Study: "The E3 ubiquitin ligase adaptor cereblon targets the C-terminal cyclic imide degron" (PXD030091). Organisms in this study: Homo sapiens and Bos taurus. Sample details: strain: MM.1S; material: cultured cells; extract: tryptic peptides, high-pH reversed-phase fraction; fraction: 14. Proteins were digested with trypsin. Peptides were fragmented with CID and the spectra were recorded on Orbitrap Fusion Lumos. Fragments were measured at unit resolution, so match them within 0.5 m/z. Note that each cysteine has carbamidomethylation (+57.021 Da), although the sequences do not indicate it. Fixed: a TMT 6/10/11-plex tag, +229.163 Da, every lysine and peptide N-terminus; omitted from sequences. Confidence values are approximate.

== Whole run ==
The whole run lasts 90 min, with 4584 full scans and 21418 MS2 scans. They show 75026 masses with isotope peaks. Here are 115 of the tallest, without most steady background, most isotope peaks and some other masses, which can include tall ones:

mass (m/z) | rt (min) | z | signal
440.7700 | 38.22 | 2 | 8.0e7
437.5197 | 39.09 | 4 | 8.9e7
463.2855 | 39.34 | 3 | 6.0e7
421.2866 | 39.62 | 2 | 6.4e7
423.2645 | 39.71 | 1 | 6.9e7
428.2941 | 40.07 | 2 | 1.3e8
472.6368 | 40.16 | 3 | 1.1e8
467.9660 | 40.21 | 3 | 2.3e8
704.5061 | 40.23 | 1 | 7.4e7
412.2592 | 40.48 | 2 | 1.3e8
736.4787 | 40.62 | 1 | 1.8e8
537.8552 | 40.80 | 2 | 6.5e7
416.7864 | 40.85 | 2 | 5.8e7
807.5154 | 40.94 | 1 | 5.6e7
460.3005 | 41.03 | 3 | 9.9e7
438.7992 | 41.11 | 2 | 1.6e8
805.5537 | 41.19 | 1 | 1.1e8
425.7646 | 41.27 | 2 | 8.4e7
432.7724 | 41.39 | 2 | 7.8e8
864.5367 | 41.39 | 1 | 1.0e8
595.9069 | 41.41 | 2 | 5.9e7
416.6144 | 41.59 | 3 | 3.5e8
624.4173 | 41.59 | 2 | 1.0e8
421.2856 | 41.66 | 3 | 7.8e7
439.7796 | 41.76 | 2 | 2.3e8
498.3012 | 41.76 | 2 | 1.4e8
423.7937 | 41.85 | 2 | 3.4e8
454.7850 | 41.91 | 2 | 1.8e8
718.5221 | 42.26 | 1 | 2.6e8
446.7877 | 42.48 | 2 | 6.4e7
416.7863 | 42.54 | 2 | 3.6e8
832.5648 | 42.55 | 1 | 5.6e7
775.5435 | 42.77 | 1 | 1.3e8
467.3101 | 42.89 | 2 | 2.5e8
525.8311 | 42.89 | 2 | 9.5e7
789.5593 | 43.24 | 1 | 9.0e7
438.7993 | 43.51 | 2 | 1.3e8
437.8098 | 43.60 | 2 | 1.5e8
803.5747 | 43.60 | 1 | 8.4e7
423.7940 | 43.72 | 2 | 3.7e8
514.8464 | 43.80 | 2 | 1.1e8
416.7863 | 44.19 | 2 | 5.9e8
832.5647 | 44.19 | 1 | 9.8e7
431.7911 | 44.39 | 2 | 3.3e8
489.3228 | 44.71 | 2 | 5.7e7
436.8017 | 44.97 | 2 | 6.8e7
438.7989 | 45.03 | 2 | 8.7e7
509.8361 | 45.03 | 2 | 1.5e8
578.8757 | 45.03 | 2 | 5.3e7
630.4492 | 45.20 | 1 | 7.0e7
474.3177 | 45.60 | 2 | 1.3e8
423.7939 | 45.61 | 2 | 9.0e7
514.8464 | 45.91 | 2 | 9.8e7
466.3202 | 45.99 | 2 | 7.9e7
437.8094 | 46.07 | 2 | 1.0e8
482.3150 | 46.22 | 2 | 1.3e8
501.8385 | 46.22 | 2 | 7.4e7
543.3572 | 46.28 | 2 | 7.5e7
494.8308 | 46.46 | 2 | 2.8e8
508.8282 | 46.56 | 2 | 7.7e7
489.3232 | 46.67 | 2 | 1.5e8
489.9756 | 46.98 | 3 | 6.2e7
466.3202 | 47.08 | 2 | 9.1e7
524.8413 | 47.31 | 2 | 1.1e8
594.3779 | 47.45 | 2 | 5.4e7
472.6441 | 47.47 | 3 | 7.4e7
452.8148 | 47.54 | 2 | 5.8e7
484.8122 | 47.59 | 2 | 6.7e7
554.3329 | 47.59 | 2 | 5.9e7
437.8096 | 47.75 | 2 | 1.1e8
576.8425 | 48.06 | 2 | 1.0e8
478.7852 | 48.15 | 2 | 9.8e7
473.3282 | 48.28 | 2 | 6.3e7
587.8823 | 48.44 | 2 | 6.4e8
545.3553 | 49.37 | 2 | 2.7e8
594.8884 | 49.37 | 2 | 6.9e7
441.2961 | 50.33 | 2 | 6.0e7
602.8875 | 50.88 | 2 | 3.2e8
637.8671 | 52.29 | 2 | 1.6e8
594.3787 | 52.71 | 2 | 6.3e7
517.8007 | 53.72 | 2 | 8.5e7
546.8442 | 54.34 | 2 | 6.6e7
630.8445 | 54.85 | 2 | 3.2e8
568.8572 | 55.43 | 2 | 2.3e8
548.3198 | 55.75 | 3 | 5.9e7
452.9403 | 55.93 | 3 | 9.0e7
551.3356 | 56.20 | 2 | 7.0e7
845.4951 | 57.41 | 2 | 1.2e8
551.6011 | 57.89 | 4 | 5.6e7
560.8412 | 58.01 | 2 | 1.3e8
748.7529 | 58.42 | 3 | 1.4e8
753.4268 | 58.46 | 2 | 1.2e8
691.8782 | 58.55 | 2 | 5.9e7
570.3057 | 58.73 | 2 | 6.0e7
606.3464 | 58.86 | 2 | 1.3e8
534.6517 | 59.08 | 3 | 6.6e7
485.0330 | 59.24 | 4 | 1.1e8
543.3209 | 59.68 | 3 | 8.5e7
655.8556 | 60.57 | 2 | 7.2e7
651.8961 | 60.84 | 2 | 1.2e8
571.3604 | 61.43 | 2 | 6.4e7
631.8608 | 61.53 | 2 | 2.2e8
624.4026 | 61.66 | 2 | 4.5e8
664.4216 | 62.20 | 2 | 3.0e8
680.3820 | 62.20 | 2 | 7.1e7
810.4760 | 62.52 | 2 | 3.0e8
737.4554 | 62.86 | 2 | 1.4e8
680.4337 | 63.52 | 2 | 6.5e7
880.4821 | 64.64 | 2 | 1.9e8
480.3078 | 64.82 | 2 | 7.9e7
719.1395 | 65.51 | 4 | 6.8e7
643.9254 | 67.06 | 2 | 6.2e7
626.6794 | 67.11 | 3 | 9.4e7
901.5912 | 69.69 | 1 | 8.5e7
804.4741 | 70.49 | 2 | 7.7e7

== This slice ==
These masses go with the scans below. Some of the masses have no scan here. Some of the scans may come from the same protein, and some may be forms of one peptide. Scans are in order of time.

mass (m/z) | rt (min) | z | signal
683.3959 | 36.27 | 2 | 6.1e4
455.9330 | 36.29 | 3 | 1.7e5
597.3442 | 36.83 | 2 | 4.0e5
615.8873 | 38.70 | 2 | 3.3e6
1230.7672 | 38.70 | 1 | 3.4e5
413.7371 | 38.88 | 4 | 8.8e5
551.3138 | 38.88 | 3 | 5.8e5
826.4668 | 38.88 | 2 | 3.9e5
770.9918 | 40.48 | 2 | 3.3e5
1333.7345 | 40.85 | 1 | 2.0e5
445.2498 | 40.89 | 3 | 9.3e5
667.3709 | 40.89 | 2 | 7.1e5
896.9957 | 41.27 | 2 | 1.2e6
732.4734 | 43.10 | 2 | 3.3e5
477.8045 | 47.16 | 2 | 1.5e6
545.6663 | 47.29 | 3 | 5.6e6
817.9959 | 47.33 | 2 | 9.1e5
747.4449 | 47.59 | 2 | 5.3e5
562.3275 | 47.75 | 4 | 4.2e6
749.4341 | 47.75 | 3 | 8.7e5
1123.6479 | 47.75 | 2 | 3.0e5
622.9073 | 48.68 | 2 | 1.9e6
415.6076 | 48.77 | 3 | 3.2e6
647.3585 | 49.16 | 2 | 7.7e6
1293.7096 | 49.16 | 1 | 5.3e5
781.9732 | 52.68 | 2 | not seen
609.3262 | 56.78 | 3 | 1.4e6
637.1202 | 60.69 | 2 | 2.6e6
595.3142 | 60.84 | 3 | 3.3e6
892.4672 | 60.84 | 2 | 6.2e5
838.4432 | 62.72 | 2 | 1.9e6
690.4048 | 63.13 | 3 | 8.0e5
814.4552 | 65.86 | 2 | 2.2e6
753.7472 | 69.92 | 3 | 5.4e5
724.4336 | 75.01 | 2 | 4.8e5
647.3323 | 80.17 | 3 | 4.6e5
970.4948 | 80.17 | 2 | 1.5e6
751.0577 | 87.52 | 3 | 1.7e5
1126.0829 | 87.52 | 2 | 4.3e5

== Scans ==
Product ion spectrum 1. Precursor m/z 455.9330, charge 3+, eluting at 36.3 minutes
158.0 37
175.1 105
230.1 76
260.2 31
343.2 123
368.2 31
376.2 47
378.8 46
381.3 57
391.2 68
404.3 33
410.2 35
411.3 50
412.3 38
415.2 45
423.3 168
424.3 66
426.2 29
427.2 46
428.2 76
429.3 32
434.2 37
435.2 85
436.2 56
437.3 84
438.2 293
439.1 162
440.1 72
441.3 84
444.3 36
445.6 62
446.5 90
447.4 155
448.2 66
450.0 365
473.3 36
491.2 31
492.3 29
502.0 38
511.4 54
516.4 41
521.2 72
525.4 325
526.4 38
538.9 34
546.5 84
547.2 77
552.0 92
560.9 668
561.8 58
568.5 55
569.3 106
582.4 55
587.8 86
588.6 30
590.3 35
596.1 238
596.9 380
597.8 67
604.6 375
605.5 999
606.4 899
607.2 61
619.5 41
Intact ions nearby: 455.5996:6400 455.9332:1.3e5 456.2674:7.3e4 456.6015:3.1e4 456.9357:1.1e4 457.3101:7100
Fragment matches: y1 (175.1) | y4 (404.3) | y5 (491.2) | y6 (605.5) | b4 2+ (438.2) | b7 2+ (560.9) | b7-H2O 2+ (552.0) | y8 2+ or b6 2+ (525.4) | parent-H2O 3+ (450.0)
Plausible peptides:
1. SKSNSSAAR, probability 98%

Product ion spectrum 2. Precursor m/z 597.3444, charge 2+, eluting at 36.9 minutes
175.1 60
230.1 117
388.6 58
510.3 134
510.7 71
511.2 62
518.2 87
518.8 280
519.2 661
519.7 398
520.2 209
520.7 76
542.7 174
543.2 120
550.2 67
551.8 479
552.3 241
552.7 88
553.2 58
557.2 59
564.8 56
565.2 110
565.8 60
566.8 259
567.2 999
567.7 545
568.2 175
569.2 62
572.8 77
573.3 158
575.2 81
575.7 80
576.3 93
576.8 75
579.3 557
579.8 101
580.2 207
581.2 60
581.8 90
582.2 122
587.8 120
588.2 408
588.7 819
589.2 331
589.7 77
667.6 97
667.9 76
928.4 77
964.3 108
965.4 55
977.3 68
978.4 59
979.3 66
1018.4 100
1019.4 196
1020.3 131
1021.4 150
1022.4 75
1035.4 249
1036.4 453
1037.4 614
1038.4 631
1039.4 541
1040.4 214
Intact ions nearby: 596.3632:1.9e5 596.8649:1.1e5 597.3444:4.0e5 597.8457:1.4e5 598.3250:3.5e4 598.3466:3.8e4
Fragment matches: y1 (175.1) | y5 (550.2) | b6 (1019.4) | b6 2+ (510.3) | parent-H2O 2+ (588.7) | b6 iso1 (1020.3)
Plausible peptides:
1. GKGSACR, probability 75%
2. none of these, probability 25%

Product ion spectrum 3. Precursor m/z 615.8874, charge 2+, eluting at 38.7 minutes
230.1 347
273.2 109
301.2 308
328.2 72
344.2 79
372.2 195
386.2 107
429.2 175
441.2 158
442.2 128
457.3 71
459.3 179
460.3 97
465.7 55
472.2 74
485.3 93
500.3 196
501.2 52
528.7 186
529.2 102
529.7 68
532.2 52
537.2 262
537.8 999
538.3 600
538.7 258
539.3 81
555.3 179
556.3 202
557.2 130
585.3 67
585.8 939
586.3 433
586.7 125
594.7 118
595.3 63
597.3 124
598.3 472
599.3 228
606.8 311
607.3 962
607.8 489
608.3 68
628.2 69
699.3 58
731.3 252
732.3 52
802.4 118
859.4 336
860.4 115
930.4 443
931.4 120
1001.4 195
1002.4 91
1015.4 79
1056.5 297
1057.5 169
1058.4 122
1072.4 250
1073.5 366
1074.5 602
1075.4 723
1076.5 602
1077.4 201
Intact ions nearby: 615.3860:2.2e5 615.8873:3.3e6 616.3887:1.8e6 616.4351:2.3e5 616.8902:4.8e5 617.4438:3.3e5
Fragment matches: y2 (532.2) | y5 (731.3) | y6 (802.4) | y7 (859.4) | y8 (930.4) | y8 2+ (465.7) | b1 (301.2) | b2 (372.2) | b3 (429.2) | b4 (500.3) | b5 (557.2) | b6 (628.2) | b7 (699.3) | b8 (1056.5) | b8 2+ (528.7) | y3-H2O (585.3) | y3-NH3 (586.3) | a1 (273.2) | a2 (344.2) | a4 (472.2) | parent-H2O 2+ (606.8) | parent-NH3 2+ (607.8) | b4 iso1 (501.2) | y5 iso1 (732.3) | y7 iso1 (860.4) | y8 iso1 (931.4) | b8 iso1 (1057.5)
Plausible peptides:
1. AAGAGAAKR, probability 99%

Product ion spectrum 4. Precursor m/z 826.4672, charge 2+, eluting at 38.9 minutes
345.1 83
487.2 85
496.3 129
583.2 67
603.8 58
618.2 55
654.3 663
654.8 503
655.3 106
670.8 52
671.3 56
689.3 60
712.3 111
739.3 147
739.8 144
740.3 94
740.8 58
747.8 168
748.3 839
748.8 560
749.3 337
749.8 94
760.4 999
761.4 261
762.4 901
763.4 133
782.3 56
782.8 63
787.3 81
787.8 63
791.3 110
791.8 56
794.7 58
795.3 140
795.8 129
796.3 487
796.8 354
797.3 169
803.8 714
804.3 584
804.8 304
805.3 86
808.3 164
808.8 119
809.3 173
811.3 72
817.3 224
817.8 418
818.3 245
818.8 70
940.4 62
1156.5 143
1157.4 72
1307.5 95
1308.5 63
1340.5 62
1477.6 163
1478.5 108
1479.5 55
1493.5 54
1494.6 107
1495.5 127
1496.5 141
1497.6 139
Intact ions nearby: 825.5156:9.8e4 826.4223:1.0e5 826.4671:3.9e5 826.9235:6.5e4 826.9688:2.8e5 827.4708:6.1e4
Fragment matches: y4 (496.3) | y6 (712.3) | y8 2+ (603.8) | y9 (1307.5) | y9 2+ (654.3) | b1 (345.1) | b3 (583.2) | b4 (940.4) | b6 (1156.5) | b8 2+ (670.8) | parent-H2O 2+ (817.8) | parent-NH3 2+ (818.3) | b6 iso1 (1157.4) | y9 iso1 (1308.5)
Plausible peptides:
1. DTHKSEIAHR, probability 90%

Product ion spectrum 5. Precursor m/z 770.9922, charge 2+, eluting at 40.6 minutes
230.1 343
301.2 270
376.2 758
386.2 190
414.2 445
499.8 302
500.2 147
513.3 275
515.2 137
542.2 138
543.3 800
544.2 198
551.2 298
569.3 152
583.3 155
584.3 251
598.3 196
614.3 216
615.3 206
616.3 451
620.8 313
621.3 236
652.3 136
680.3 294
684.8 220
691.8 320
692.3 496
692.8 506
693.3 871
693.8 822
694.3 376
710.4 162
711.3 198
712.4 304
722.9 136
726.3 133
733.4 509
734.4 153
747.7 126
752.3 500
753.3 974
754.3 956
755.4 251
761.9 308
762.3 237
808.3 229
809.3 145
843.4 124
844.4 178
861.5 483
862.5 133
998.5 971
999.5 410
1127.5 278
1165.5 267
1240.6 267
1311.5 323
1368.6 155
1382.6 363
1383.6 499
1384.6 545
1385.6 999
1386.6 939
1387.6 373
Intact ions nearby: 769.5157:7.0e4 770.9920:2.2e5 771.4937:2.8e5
Fragment matches: y1 (376.2) | y2 (733.4) | y3 (861.5) | y4 (998.5) | y4 2+ (499.8) | y5 (1127.5) | y6 (1240.6) | y6 2+ (620.8) | b1 (301.2) | b2 (414.2) | b3 (543.3) | b4 (680.3) | b5 (808.3) | b6 (1165.5) | b6 2+ (583.3) | y3-H2O (843.4) | a2 (386.2) | a3 (515.2) | a4 (652.3) | parent-H2O 2+ (761.9) | b3 iso1 (544.2) | y2 iso1 (734.4) | b5 iso1 (809.3) | y3 iso1 (862.5) | y4 iso1 (999.5)
Plausible peptides:
1. ALEHQKK, probability 99%

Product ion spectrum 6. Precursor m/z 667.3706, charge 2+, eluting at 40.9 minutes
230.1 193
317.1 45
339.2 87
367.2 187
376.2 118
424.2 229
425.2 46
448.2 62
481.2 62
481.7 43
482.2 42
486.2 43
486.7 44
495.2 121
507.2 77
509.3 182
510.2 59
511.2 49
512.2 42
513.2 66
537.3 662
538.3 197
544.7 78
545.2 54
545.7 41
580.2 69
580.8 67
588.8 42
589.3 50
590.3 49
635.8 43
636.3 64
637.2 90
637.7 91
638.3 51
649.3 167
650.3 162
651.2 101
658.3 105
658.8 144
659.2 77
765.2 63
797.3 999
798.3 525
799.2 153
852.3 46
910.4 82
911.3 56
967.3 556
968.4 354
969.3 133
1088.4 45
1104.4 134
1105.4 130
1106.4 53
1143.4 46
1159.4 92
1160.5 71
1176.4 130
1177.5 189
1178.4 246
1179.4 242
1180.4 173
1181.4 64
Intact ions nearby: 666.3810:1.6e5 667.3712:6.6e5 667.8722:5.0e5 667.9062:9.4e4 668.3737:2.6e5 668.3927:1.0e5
Fragment matches: y4 (482.2) | y7 (797.3) | y8 (910.4) | y9 (967.3) | b1 (367.2) | b2 (424.2) | b3 (537.3) | b5 (765.2) | b6 (852.3) | b7 2+ (495.2) | b8 (1088.4) | b9 (1159.4) | a1 (339.2) | a3 (509.3) | parent-H2O 2+ (658.3) | b2 iso1 (425.2) | b3 iso1 (538.3) | y7 iso1 (798.3) | y8 iso1 (911.3) | y9 iso1 (968.4) | b9 iso1 (1160.5)
Plausible peptides:
1. HGIPMSHVAR, probability 99%

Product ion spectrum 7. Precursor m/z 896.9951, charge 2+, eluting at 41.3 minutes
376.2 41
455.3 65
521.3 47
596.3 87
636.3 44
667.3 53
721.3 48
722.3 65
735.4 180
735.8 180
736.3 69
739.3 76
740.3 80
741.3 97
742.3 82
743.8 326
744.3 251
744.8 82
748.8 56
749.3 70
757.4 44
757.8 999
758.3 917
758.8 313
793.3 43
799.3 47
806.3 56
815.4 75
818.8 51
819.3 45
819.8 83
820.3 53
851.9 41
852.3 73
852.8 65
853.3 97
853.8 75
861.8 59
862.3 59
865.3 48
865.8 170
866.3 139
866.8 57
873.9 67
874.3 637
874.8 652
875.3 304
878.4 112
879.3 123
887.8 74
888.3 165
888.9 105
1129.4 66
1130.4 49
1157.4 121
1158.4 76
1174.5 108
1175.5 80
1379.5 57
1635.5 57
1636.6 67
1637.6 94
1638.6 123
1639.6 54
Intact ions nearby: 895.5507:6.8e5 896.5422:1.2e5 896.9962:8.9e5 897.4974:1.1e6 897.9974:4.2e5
Fragment matches: y3 (636.3) | y4 (799.3) | b5 (793.3) | b8 (1157.4) | b9 2+ (757.8) | parent-H2O 2+ (888.3) | parent-NH3 2+ (888.9) | b8 iso1 (1158.4)
Plausible peptides:
1. R(+28.03)GGHQNSYKPY, probability 35%
2. none of these, probability 65%

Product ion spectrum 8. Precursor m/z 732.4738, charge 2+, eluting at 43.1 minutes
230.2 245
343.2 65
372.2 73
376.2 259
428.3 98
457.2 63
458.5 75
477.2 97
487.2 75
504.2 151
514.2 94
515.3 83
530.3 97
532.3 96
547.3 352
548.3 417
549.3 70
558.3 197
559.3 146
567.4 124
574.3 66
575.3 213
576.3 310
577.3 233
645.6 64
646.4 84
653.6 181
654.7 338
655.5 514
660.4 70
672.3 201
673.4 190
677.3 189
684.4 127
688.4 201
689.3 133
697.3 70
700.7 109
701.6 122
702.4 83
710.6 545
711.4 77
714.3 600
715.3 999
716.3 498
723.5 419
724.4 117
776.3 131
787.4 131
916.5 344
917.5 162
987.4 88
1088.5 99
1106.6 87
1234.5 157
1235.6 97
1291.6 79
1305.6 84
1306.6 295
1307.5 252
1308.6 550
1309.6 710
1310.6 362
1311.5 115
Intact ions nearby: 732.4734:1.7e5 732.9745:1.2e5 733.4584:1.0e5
Fragment matches: y1 (376.2) | y2 (477.2) | y3 (548.3) | y4 (677.3) | y5 (776.3) | y6 2+ (567.4) | b2 (688.4) | b3 (787.4) | b4 (916.5) | b5 (987.4) | b6 (1088.5) | y3-H2O (530.3) | parent-H2O 2+ (723.5) | y3 iso1 (549.3) | b4 iso1 (917.5)
Plausible peptides:
1. TKVEATK, probability 99%

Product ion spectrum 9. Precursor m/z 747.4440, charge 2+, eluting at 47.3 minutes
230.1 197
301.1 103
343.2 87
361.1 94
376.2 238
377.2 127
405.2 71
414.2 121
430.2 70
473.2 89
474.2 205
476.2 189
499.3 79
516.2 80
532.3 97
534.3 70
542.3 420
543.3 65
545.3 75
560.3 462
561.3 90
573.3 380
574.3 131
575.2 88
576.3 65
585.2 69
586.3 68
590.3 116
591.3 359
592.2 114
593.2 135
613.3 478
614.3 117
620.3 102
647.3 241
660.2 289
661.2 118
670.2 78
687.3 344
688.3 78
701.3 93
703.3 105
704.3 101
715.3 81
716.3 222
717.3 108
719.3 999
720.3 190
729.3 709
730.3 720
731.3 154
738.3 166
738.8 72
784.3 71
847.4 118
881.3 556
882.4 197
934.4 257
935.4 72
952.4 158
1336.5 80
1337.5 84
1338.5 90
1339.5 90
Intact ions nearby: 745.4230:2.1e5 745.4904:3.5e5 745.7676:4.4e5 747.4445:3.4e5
Fragment matches: y1 (376.2) | y3 (560.3) | y4 (647.3) | y5 (784.3) | y6 (881.3) | y7 (952.4) | b1 (301.1) | b2 (414.2) | b3 (542.3) | b4 (613.3) | b6 (847.4) | b7 (934.4) | b8 2+ (516.2) | a4 (585.2) | parent-H2O 2+ (738.3) | y3 iso1 (561.3) | b4 iso1 (614.3) | y6 iso1 (882.4)
Plausible peptides:
1. ALQAPHSPSK, probability 99%

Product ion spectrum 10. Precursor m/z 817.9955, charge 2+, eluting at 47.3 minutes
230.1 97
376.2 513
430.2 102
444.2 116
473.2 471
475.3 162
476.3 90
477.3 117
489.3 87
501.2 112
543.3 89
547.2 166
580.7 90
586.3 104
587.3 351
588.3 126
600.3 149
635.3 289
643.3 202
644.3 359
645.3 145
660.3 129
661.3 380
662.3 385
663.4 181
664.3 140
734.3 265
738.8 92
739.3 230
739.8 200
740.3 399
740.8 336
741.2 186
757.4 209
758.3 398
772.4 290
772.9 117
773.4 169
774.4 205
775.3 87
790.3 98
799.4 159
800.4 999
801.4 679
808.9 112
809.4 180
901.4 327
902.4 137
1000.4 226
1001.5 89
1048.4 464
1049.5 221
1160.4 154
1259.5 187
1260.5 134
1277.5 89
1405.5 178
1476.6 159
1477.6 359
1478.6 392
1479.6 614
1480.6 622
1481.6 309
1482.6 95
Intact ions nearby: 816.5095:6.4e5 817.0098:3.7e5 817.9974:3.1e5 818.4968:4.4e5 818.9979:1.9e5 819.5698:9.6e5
Fragment matches: y1 (376.2) | y2 (475.3) | y3 (635.3) | y4 (734.3) | y7 (1048.4) | b1 (587.3) | b2 (644.3) | b3 (772.4) | b4 (901.4) | b5 (1000.4) | b6 (1160.4) | b6 2+ (580.7) | b7 (1259.5) | parent-H2O 2+ (808.9) | b1 iso1 (588.3) | b2 iso1 (645.3) | b4 iso1 (902.4) | b5 iso1 (1001.5) | y7 iso1 (1049.5) | b7 iso1 (1260.5)
Plausible peptides:
1. KGQEVCVK, probability 99%

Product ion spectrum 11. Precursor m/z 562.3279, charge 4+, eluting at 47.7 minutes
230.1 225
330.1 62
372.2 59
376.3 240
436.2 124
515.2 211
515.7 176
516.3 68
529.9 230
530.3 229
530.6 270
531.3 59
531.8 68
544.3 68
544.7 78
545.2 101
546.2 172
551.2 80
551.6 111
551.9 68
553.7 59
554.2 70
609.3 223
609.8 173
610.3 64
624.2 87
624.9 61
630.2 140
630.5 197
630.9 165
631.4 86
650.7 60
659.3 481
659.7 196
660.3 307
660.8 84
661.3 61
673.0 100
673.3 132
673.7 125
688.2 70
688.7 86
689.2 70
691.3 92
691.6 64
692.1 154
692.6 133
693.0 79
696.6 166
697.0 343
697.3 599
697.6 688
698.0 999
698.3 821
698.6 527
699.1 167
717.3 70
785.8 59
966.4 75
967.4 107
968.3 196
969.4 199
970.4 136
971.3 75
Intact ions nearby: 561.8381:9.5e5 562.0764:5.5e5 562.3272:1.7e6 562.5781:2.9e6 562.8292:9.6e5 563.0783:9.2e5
Fragment matches: y1 (376.3) | y4 (659.3) | y7 2+ (515.2) | y10 2+ (688.7) | b3 2+ (372.2) | b4 2+ (436.2) | b7 2+ (609.3) | b10 3+ (530.3) | y3-H2O (544.3) | y3-NH3 or b6 2+ (545.2) | y9 2+ or b8 2+ (659.7)
Plausible peptides:
1. GKVQGCETLRPGEK, probability 99%

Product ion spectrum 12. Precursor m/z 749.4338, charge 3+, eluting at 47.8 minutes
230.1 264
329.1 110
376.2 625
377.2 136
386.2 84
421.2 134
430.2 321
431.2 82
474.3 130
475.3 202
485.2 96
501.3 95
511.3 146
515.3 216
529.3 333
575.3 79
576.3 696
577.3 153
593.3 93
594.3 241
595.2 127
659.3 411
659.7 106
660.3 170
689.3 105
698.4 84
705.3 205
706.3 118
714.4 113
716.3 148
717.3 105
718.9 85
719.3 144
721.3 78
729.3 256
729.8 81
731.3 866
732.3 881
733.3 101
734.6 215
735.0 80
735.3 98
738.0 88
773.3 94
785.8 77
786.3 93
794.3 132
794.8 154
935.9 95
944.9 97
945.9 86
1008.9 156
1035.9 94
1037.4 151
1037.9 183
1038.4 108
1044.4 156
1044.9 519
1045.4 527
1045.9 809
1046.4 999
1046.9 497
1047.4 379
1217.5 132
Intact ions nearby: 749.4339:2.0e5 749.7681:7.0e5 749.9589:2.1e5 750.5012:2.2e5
The same neutral mass as scan 11, in a different charge state and at about the same time. Recurring here: scan 11's y1, y4 and y7 2+.
Fragment matches: y1 (376.2) | y4 (659.3) | y7 2+ (515.3) | b9 2+ (716.3) | b10 2+ (794.8) | b13 2+ (935.9) | b12-H2O 3+ (575.3) | y9 2+ or b8 2+ (659.7) | y1 iso1 (377.2)
Plausible peptides:
1. GKVQGCETLRPGEK, probability 90%

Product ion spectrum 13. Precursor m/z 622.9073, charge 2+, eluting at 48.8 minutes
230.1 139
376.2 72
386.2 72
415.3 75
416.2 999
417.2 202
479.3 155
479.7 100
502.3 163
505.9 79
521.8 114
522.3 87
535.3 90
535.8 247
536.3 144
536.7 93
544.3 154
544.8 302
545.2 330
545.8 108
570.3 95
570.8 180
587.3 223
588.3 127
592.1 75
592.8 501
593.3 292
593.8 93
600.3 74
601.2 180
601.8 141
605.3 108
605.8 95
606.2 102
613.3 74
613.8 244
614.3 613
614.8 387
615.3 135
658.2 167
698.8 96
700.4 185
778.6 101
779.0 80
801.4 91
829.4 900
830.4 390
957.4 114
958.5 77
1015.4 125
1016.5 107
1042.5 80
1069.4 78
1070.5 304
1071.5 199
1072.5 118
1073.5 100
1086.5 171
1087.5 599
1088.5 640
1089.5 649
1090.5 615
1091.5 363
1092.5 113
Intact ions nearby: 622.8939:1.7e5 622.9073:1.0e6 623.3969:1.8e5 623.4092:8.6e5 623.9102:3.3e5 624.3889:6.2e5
Fragment matches: y4 (416.2) | y5 (545.2) | y6 (658.2) | b1 (587.3) | b2 (700.4) | b3 (829.4) | b5 (957.4) | b6 (1070.5) | b6 2+ (535.8) | a3 (801.4) | parent-H2O 2+ (613.8) | parent-NH3 2+ (614.8) | y4 iso1 (417.2) | b3 iso1 (830.4) | b5 iso1 (958.5) | b6 iso1 (1071.5)
Plausible peptides:
1. KLEAGIR, probability 98%

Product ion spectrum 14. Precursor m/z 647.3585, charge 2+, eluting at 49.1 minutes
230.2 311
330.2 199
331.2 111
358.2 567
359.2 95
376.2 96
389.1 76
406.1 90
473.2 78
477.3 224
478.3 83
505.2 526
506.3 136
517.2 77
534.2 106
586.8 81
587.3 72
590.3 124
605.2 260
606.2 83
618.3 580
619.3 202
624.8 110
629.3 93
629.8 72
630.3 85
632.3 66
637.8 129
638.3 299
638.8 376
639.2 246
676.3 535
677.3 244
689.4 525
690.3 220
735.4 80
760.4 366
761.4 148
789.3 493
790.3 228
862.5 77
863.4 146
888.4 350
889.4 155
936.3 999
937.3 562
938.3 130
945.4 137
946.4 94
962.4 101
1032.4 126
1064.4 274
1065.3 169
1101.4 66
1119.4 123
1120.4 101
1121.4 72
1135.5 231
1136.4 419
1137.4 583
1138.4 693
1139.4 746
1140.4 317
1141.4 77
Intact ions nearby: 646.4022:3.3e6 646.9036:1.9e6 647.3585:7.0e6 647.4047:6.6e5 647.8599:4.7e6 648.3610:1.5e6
Fragment matches: y4 (406.1) | y5 (534.2) | y6 (605.2) | y7 (676.3) | y8 (789.3) | y9 (936.3) | b1 (358.2) | b2 (505.2) | b3 (618.3) | b4 (689.4) | b5 (760.4) | b6 (888.4) | b7 (945.4) | b8 (1032.4) | y4-NH3 (389.1) | y5-NH3 (517.2) | y6-H2O (587.3) | b9-H2O (1101.4) | a1 (330.2) | a2 (477.3) | a3 (590.3) | parent-H2O 2+ (638.8) | b1 iso1 (359.2) | b2 iso1 (506.3) | y6 iso1 (606.2) | b3 iso1 (619.3) | y7 iso1 (677.3) | b4 iso1 (690.3) | b5 iso1 (761.4) | y8 iso1 (790.3) | b6 iso1 (889.4) | y9 iso1 (937.3) | b7 iso1 (946.4)
Plausible peptides:
1. QFIAAQGSSR, probability 99%

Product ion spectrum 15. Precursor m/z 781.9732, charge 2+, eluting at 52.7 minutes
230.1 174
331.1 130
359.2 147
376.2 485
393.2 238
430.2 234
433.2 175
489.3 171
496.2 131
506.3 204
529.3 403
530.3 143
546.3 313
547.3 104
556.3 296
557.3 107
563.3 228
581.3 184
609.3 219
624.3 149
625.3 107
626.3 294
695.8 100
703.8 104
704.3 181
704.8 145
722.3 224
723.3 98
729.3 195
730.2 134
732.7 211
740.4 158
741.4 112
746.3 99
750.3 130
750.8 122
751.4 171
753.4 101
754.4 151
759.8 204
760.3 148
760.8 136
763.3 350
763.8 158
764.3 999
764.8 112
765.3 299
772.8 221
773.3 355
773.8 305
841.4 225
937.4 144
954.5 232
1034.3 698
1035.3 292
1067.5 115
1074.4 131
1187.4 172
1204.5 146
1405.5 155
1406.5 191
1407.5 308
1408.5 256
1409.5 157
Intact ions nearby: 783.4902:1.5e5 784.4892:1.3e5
Fragment matches: y1 (376.2) | y2 (489.3) | y3 (626.3) | y4 (740.4) | y5 (841.4) | y6 (954.5) | y7 (1067.5) | y8 (1204.5) | b1 (359.2) | b2 (496.2) | b3 (609.3) | b4 (722.3) | b6 (937.4) | b7 (1074.4) | b8 (1187.4) | b4-H2O (704.3) | a1 (331.1) | a3 (581.3) | parent-H2O 2+ (773.3) | parent-NH3 2+ (773.8)
Plausible peptides:
1. EHLLTNHLK, probability 99%

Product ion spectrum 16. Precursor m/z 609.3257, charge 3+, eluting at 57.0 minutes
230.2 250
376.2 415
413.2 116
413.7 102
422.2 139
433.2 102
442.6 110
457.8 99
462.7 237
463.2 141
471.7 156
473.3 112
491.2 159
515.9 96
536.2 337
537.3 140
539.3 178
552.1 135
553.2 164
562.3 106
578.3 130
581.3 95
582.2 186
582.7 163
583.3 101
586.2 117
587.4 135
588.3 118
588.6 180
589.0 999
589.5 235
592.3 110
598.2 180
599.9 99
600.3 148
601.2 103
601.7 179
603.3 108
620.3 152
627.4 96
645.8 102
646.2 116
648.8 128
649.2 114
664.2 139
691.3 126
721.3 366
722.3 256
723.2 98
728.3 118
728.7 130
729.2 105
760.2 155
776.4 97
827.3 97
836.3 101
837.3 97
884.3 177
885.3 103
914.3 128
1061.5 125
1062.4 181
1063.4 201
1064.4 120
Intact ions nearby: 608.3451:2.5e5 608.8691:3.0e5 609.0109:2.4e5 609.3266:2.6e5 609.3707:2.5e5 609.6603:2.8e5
Fragment matches: y1 (376.2) | y2 (536.2) | y3 (664.2) | y4 (721.3) | y5 (884.3) | y5 2+ (442.6) | y8 2+ (600.3) | b3 (627.4) | b5 2+ (422.2) | b6 2+ (471.7) | b7 2+ (553.2) | b9 2+ (645.8) | y2 iso1 (537.3) | y5 iso1 (885.3)
Plausible peptides:
1. IFHESVYGQCK, probability 99%

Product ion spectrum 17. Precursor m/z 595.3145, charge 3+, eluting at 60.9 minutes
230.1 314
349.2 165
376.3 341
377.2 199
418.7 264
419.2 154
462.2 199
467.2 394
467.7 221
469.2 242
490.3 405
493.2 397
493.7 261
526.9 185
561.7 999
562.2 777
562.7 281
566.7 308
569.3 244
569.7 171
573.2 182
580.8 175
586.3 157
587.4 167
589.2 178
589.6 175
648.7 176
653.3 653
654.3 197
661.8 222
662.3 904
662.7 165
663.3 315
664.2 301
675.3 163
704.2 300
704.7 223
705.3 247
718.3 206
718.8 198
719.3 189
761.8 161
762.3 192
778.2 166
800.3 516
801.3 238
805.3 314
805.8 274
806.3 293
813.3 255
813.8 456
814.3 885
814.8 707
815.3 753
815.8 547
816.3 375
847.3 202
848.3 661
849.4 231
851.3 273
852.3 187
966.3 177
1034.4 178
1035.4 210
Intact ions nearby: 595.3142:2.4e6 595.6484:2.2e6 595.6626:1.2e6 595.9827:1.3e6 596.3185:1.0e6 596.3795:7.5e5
Fragment matches: y4 (462.2) | y7 (851.3) | y8 (966.3) | y9 2+ (561.7) | y12 2+ (704.7) | b2 (490.3) | b4 (662.3) | b6 2+ (467.2) | b9 2+ (661.8) | b10 2+ (718.3) | b11 2+ (762.3) | b12 2+ (805.3) | y5-NH3 (573.2) | y3 or a1 (349.2) | y7 iso1 (852.3)
Plausible peptides:
1. FLGDRDFNQLSSR, probability 99%

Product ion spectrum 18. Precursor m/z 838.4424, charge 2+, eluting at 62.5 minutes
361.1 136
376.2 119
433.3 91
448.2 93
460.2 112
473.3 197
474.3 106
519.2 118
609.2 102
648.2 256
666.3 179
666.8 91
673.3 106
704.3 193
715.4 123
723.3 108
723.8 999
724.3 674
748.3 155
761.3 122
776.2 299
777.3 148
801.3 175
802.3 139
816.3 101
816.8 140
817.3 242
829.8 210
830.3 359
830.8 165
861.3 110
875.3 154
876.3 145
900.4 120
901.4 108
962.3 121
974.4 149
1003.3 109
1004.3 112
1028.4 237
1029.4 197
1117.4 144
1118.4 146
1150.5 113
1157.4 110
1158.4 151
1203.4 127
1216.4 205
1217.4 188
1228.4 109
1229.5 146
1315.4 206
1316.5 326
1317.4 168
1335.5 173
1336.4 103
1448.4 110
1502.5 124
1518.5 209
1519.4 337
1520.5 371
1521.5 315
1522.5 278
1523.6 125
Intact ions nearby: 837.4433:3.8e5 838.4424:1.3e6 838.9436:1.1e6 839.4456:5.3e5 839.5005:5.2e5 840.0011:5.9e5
Fragment matches: y3 (460.2) | y5 (673.3) | y6 (801.3) | y7 (900.4) | y8 (1028.4) | y9 (1157.4) | y10 (1228.4) | y11 (1315.4) | b1 (361.1) | b2 (448.2) | b3 (519.2) | b4 (648.2) | b5 (776.2) | b6 (875.3) | b7 (1003.3) | b8 (1117.4) | b9 (1216.4) | a5 (748.3) | parent-NH3 2+ (830.3) | b5 iso1 (777.3) | y8 iso1 (1029.4) | b9 iso1 (1217.4)
Plausible peptides:
1. MSAEQVQNVWVR, probability 99%

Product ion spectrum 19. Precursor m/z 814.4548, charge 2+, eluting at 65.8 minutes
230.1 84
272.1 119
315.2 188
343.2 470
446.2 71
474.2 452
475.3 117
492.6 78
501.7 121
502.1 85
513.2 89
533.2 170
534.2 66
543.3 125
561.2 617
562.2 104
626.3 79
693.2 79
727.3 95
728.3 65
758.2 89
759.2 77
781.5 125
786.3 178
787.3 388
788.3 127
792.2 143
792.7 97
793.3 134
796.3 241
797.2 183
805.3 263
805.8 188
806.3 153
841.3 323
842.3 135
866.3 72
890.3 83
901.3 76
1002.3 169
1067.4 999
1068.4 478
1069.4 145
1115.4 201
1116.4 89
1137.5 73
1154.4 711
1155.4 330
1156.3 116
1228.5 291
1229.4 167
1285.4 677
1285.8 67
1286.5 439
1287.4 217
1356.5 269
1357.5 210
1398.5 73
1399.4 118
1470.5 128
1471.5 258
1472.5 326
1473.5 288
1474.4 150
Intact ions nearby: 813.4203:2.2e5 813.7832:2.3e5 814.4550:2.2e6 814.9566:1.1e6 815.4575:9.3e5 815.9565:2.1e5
Fragment matches: y2 (272.1) | y4 (513.2) | y5 (626.3) | y6 (727.3) | y7 (841.3) | y9 (1067.4) | y10 (1154.4) | y11 (1285.4) | b1 (343.2) | b2 (474.2) | b3 (561.2) | b5 (787.3) | b6 (901.3) | b7 (1002.3) | b8 (1115.4) | b9 (1228.5) | b10 (1356.5) | y10-NH3 (1137.5) | b3-H2O (543.3) | a1 (315.2) | a2 (446.2) | a3 (533.2) | parent-H2O 2+ (805.3) | b2 iso1 (475.3) | b3 iso1 (562.2) | b5 iso1 (788.3) | y7 iso1 (842.3) | y9 iso1 (1068.4) | b8 iso1 (1116.4) | y10 iso1 (1155.4) | b9 iso1 (1229.4) | b10 iso1 (1357.5)
Plausible peptides:
1. LMSPENTLLQPR, probability 99%

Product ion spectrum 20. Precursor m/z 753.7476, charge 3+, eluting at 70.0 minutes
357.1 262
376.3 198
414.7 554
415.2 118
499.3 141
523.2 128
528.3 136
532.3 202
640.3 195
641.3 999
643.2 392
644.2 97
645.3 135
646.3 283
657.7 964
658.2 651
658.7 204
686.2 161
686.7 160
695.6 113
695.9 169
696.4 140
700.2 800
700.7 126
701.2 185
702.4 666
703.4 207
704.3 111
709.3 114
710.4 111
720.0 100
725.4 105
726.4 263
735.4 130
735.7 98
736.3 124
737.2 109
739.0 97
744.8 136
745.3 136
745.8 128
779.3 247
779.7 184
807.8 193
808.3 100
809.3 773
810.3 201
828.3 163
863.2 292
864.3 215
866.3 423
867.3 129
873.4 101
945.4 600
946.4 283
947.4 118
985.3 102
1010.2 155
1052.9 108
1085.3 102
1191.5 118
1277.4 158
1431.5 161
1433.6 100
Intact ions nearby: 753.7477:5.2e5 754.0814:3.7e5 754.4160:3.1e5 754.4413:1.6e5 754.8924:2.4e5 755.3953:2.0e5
Fragment matches: nothing assigned
Plausible peptides: unknown

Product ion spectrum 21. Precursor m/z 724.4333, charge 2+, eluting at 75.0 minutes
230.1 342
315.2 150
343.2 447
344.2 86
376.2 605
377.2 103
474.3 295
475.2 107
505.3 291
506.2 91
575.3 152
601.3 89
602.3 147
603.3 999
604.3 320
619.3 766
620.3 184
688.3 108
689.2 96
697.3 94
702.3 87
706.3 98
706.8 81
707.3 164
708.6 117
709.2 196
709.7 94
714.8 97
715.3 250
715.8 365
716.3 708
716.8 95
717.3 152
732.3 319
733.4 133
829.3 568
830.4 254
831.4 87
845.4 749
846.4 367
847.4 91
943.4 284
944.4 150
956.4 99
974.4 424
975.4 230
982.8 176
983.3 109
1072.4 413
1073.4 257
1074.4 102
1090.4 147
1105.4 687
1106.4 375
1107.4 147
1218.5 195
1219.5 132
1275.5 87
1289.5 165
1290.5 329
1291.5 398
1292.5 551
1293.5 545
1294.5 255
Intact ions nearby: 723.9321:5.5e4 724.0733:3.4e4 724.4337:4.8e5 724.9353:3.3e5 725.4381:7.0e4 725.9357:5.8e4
Fragment matches: y1 (376.2) | y2 (505.3) | y3 (619.3) | y4 (732.3) | y5 (845.4) | y6 (974.4) | y7 (1105.4) | b1 (343.2) | b2 (474.3) | b3 (603.3) | b4 (716.3) | b5 (829.3) | b6 (943.4) | b7 (1072.4) | y3-H2O (601.3) | y3-NH3 (602.3) | a1 (315.2) | a3 (575.3) | a4 (688.3) | parent-H2O 2+ (715.8) | y1 iso1 (377.2) | b2 iso1 (475.2) | y2 iso1 (506.2) | b3 iso1 (604.3) | y3 iso1 (620.3) | y4 iso1 (733.4) | b5 iso1 (830.4) | y5 iso1 (846.4) | b6 iso1 (944.4) | y6 iso1 (975.4) | b7 iso1 (1073.4) | y7 iso1 (1106.4)
Plausible peptides:
1. LMELLNEK, probability 99%

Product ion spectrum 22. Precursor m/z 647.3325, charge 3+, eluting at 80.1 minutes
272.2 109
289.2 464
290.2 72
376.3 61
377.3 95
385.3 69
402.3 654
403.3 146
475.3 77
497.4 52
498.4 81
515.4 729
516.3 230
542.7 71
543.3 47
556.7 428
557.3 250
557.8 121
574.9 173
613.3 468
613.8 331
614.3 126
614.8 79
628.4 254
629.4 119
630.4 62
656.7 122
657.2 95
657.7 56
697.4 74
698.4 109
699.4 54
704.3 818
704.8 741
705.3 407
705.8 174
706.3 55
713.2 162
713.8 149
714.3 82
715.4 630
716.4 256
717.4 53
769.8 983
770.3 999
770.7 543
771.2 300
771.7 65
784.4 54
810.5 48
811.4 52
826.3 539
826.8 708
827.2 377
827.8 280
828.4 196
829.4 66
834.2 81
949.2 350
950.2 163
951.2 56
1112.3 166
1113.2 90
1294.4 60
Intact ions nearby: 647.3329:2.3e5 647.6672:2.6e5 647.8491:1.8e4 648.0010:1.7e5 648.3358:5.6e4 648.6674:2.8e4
Fragment matches: y2 (289.2) | y3 (402.3) | y4 (515.4) | y5 (628.4) | y6 (715.4) | b1 (377.3) | b5 (834.2) | b6 (949.2) | b7 (1112.3) | b7 2+ (556.7) | b8 2+ (613.3) | b9 2+ (656.7) | b10 2+ (713.2) | b11 2+ (770.3) | b12 2+ (826.8) | y2-NH3 (272.2) | y3-NH3 (385.3) | y4-H2O (497.4) | y4-NH3 (498.4) | y6-H2O (697.4) | y6-NH3 (698.4) | y7-H2O (810.5) | y7-NH3 (811.4) | b10-H2O 2+ (704.3) | y3 iso1 (403.3) | y4 iso1 (516.3) | y5 iso1 (629.4) | y6-NH3 iso1 (699.4) | y6 iso1 (716.4) | b6 iso1 (950.2) | b7 iso1 (1113.2)
Plausible peptides:
1. M(+15.99)PCAEDYLSLILNR, probability 98%

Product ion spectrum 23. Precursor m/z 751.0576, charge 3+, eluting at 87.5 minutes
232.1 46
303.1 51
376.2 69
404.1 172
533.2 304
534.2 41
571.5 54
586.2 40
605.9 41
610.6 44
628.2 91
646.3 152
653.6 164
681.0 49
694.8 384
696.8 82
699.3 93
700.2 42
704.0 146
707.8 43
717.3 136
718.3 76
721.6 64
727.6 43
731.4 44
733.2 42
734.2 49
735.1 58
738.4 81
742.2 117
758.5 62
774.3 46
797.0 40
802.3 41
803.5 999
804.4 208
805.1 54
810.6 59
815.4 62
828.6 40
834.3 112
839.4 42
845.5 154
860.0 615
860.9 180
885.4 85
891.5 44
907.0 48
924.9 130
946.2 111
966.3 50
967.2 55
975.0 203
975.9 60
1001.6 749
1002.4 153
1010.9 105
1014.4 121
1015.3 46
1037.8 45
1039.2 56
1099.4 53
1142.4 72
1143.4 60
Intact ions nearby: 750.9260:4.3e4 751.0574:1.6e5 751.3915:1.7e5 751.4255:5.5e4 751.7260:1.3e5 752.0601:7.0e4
Fragment matches: y2 (232.1) | y3 (303.1) | y4 (404.1) | y5 (533.2) | y6 (646.3) | y7 (717.3) | y8 (845.5) | b3 (586.2) | b5 (885.4) | b6 (1014.4) | b8 2+ (653.6) | b9 2+ (704.0) | b11 2+ (803.5) | b12 2+ (860.0) | b13 2+ (924.9) | b14 2+ (975.0) | b15 2+ (1010.9) | y6-H2O (628.2) | y7-H2O (699.3) | b9-H2O 2+ (694.8) | b15-H2O 2+ (1001.6) | y5 iso1 (534.2) | y7-H2O iso1 (700.2) | y7 iso1 (718.3) | b6 iso1 (1015.3)
Plausible peptides:
1. IDQWLEQYTQAIETAGR, probability 99%

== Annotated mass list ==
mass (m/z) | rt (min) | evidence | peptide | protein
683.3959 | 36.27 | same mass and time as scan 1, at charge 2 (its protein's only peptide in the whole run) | SKSNSSAAR | BCL7B (rests on one peptide)
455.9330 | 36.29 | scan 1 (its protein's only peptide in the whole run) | SKSNSSAAR | BCL7B (rests on one peptide)
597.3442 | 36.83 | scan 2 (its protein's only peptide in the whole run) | GKGSACR (uncertain) | DHX36, if the peptide is right (rests on one peptide)
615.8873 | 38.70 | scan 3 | AAGAGAAKR | H1-5
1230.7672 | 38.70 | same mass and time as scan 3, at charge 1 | AAGAGAAKR | H1-5
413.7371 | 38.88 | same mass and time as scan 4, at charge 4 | DTHKSEIAHR | ALB
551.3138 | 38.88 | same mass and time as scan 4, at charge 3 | DTHKSEIAHR | ALB
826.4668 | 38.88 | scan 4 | DTHKSEIAHR | ALB
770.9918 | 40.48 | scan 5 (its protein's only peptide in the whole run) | ALEHQKK | PDCD10 (rests on one peptide)
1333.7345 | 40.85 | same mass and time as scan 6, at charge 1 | HGIPMSHVAR | ACP1
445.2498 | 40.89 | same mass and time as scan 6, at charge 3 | HGIPMSHVAR | ACP1
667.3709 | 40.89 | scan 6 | HGIPMSHVAR | ACP1
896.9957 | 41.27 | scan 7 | R(+28.03)GGHQNSYKPY (only a guess) | HNRNPD, if the peptide is right
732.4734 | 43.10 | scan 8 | TKVEATK | EPRS1
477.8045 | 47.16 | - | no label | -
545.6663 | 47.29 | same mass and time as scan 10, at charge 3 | KGQEVCVK | EIF5B
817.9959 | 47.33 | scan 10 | KGQEVCVK | EIF5B
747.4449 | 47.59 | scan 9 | ALQAPHSPSK | PBXIP1
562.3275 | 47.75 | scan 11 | GKVQGCETLRPGEK | SEMA4A
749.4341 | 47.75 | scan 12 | GKVQGCETLRPGEK | SEMA4A
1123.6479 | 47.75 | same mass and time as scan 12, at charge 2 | GKVQGCETLRPGEK | SEMA4A
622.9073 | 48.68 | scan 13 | KLEAGIR | DHX9
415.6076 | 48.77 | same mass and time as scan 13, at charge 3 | KLEAGIR | DHX9
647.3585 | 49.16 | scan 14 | QFIAAQGSSR | EPRS1
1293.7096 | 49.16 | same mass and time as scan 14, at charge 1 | QFIAAQGSSR | EPRS1
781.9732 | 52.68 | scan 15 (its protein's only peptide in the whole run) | EHLLTNHLK | RO60 (rests on one peptide)
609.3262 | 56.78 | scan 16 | IFHESVYGQCK | FETUB
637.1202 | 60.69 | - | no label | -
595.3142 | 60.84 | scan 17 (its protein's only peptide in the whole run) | FLGDRDFNQLSSR | AFP (rests on one peptide)
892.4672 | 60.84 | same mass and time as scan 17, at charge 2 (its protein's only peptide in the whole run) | FLGDRDFNQLSSR | AFP (rests on one peptide)
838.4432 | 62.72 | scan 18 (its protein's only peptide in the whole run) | MSAEQVQNVWVR | SPP2 (rests on one peptide)
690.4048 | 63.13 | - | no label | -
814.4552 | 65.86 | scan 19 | LMSPENTLLQPR | DEPTOR
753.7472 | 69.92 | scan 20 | no label | -
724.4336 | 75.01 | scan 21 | LMELLNEK | DEPTOR
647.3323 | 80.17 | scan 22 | M(+15.99)PCAEDYLSLILNR | a variant or close relative of ALB
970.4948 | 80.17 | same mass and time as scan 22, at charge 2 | M(+15.99)PCAEDYLSLILNR | a variant or close relative of ALB
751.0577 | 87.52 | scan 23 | IDQWLEQYTQAIETAGR | LSP1
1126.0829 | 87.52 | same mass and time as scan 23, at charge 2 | IDQWLEQYTQAIETAGR | LSP1

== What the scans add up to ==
- Scans 4 and 22: 2 peptides of Albumin (ALB, P02769, Bos taurus) or of its close relatives.
- Scans 8 and 14: 2 peptides of Bifunctional glutamate/proline--tRNA ligase (EPRS1, P07814). These scans cover residues 473-482 and 719-725 of its 1512 residues.
- Scans 19 and 21: 2 peptides of DEP domain-containing mTOR-interacting protein (DEPTOR, Q8TB45). These scans cover residues 143-154 and 227-234 of its 409 residues.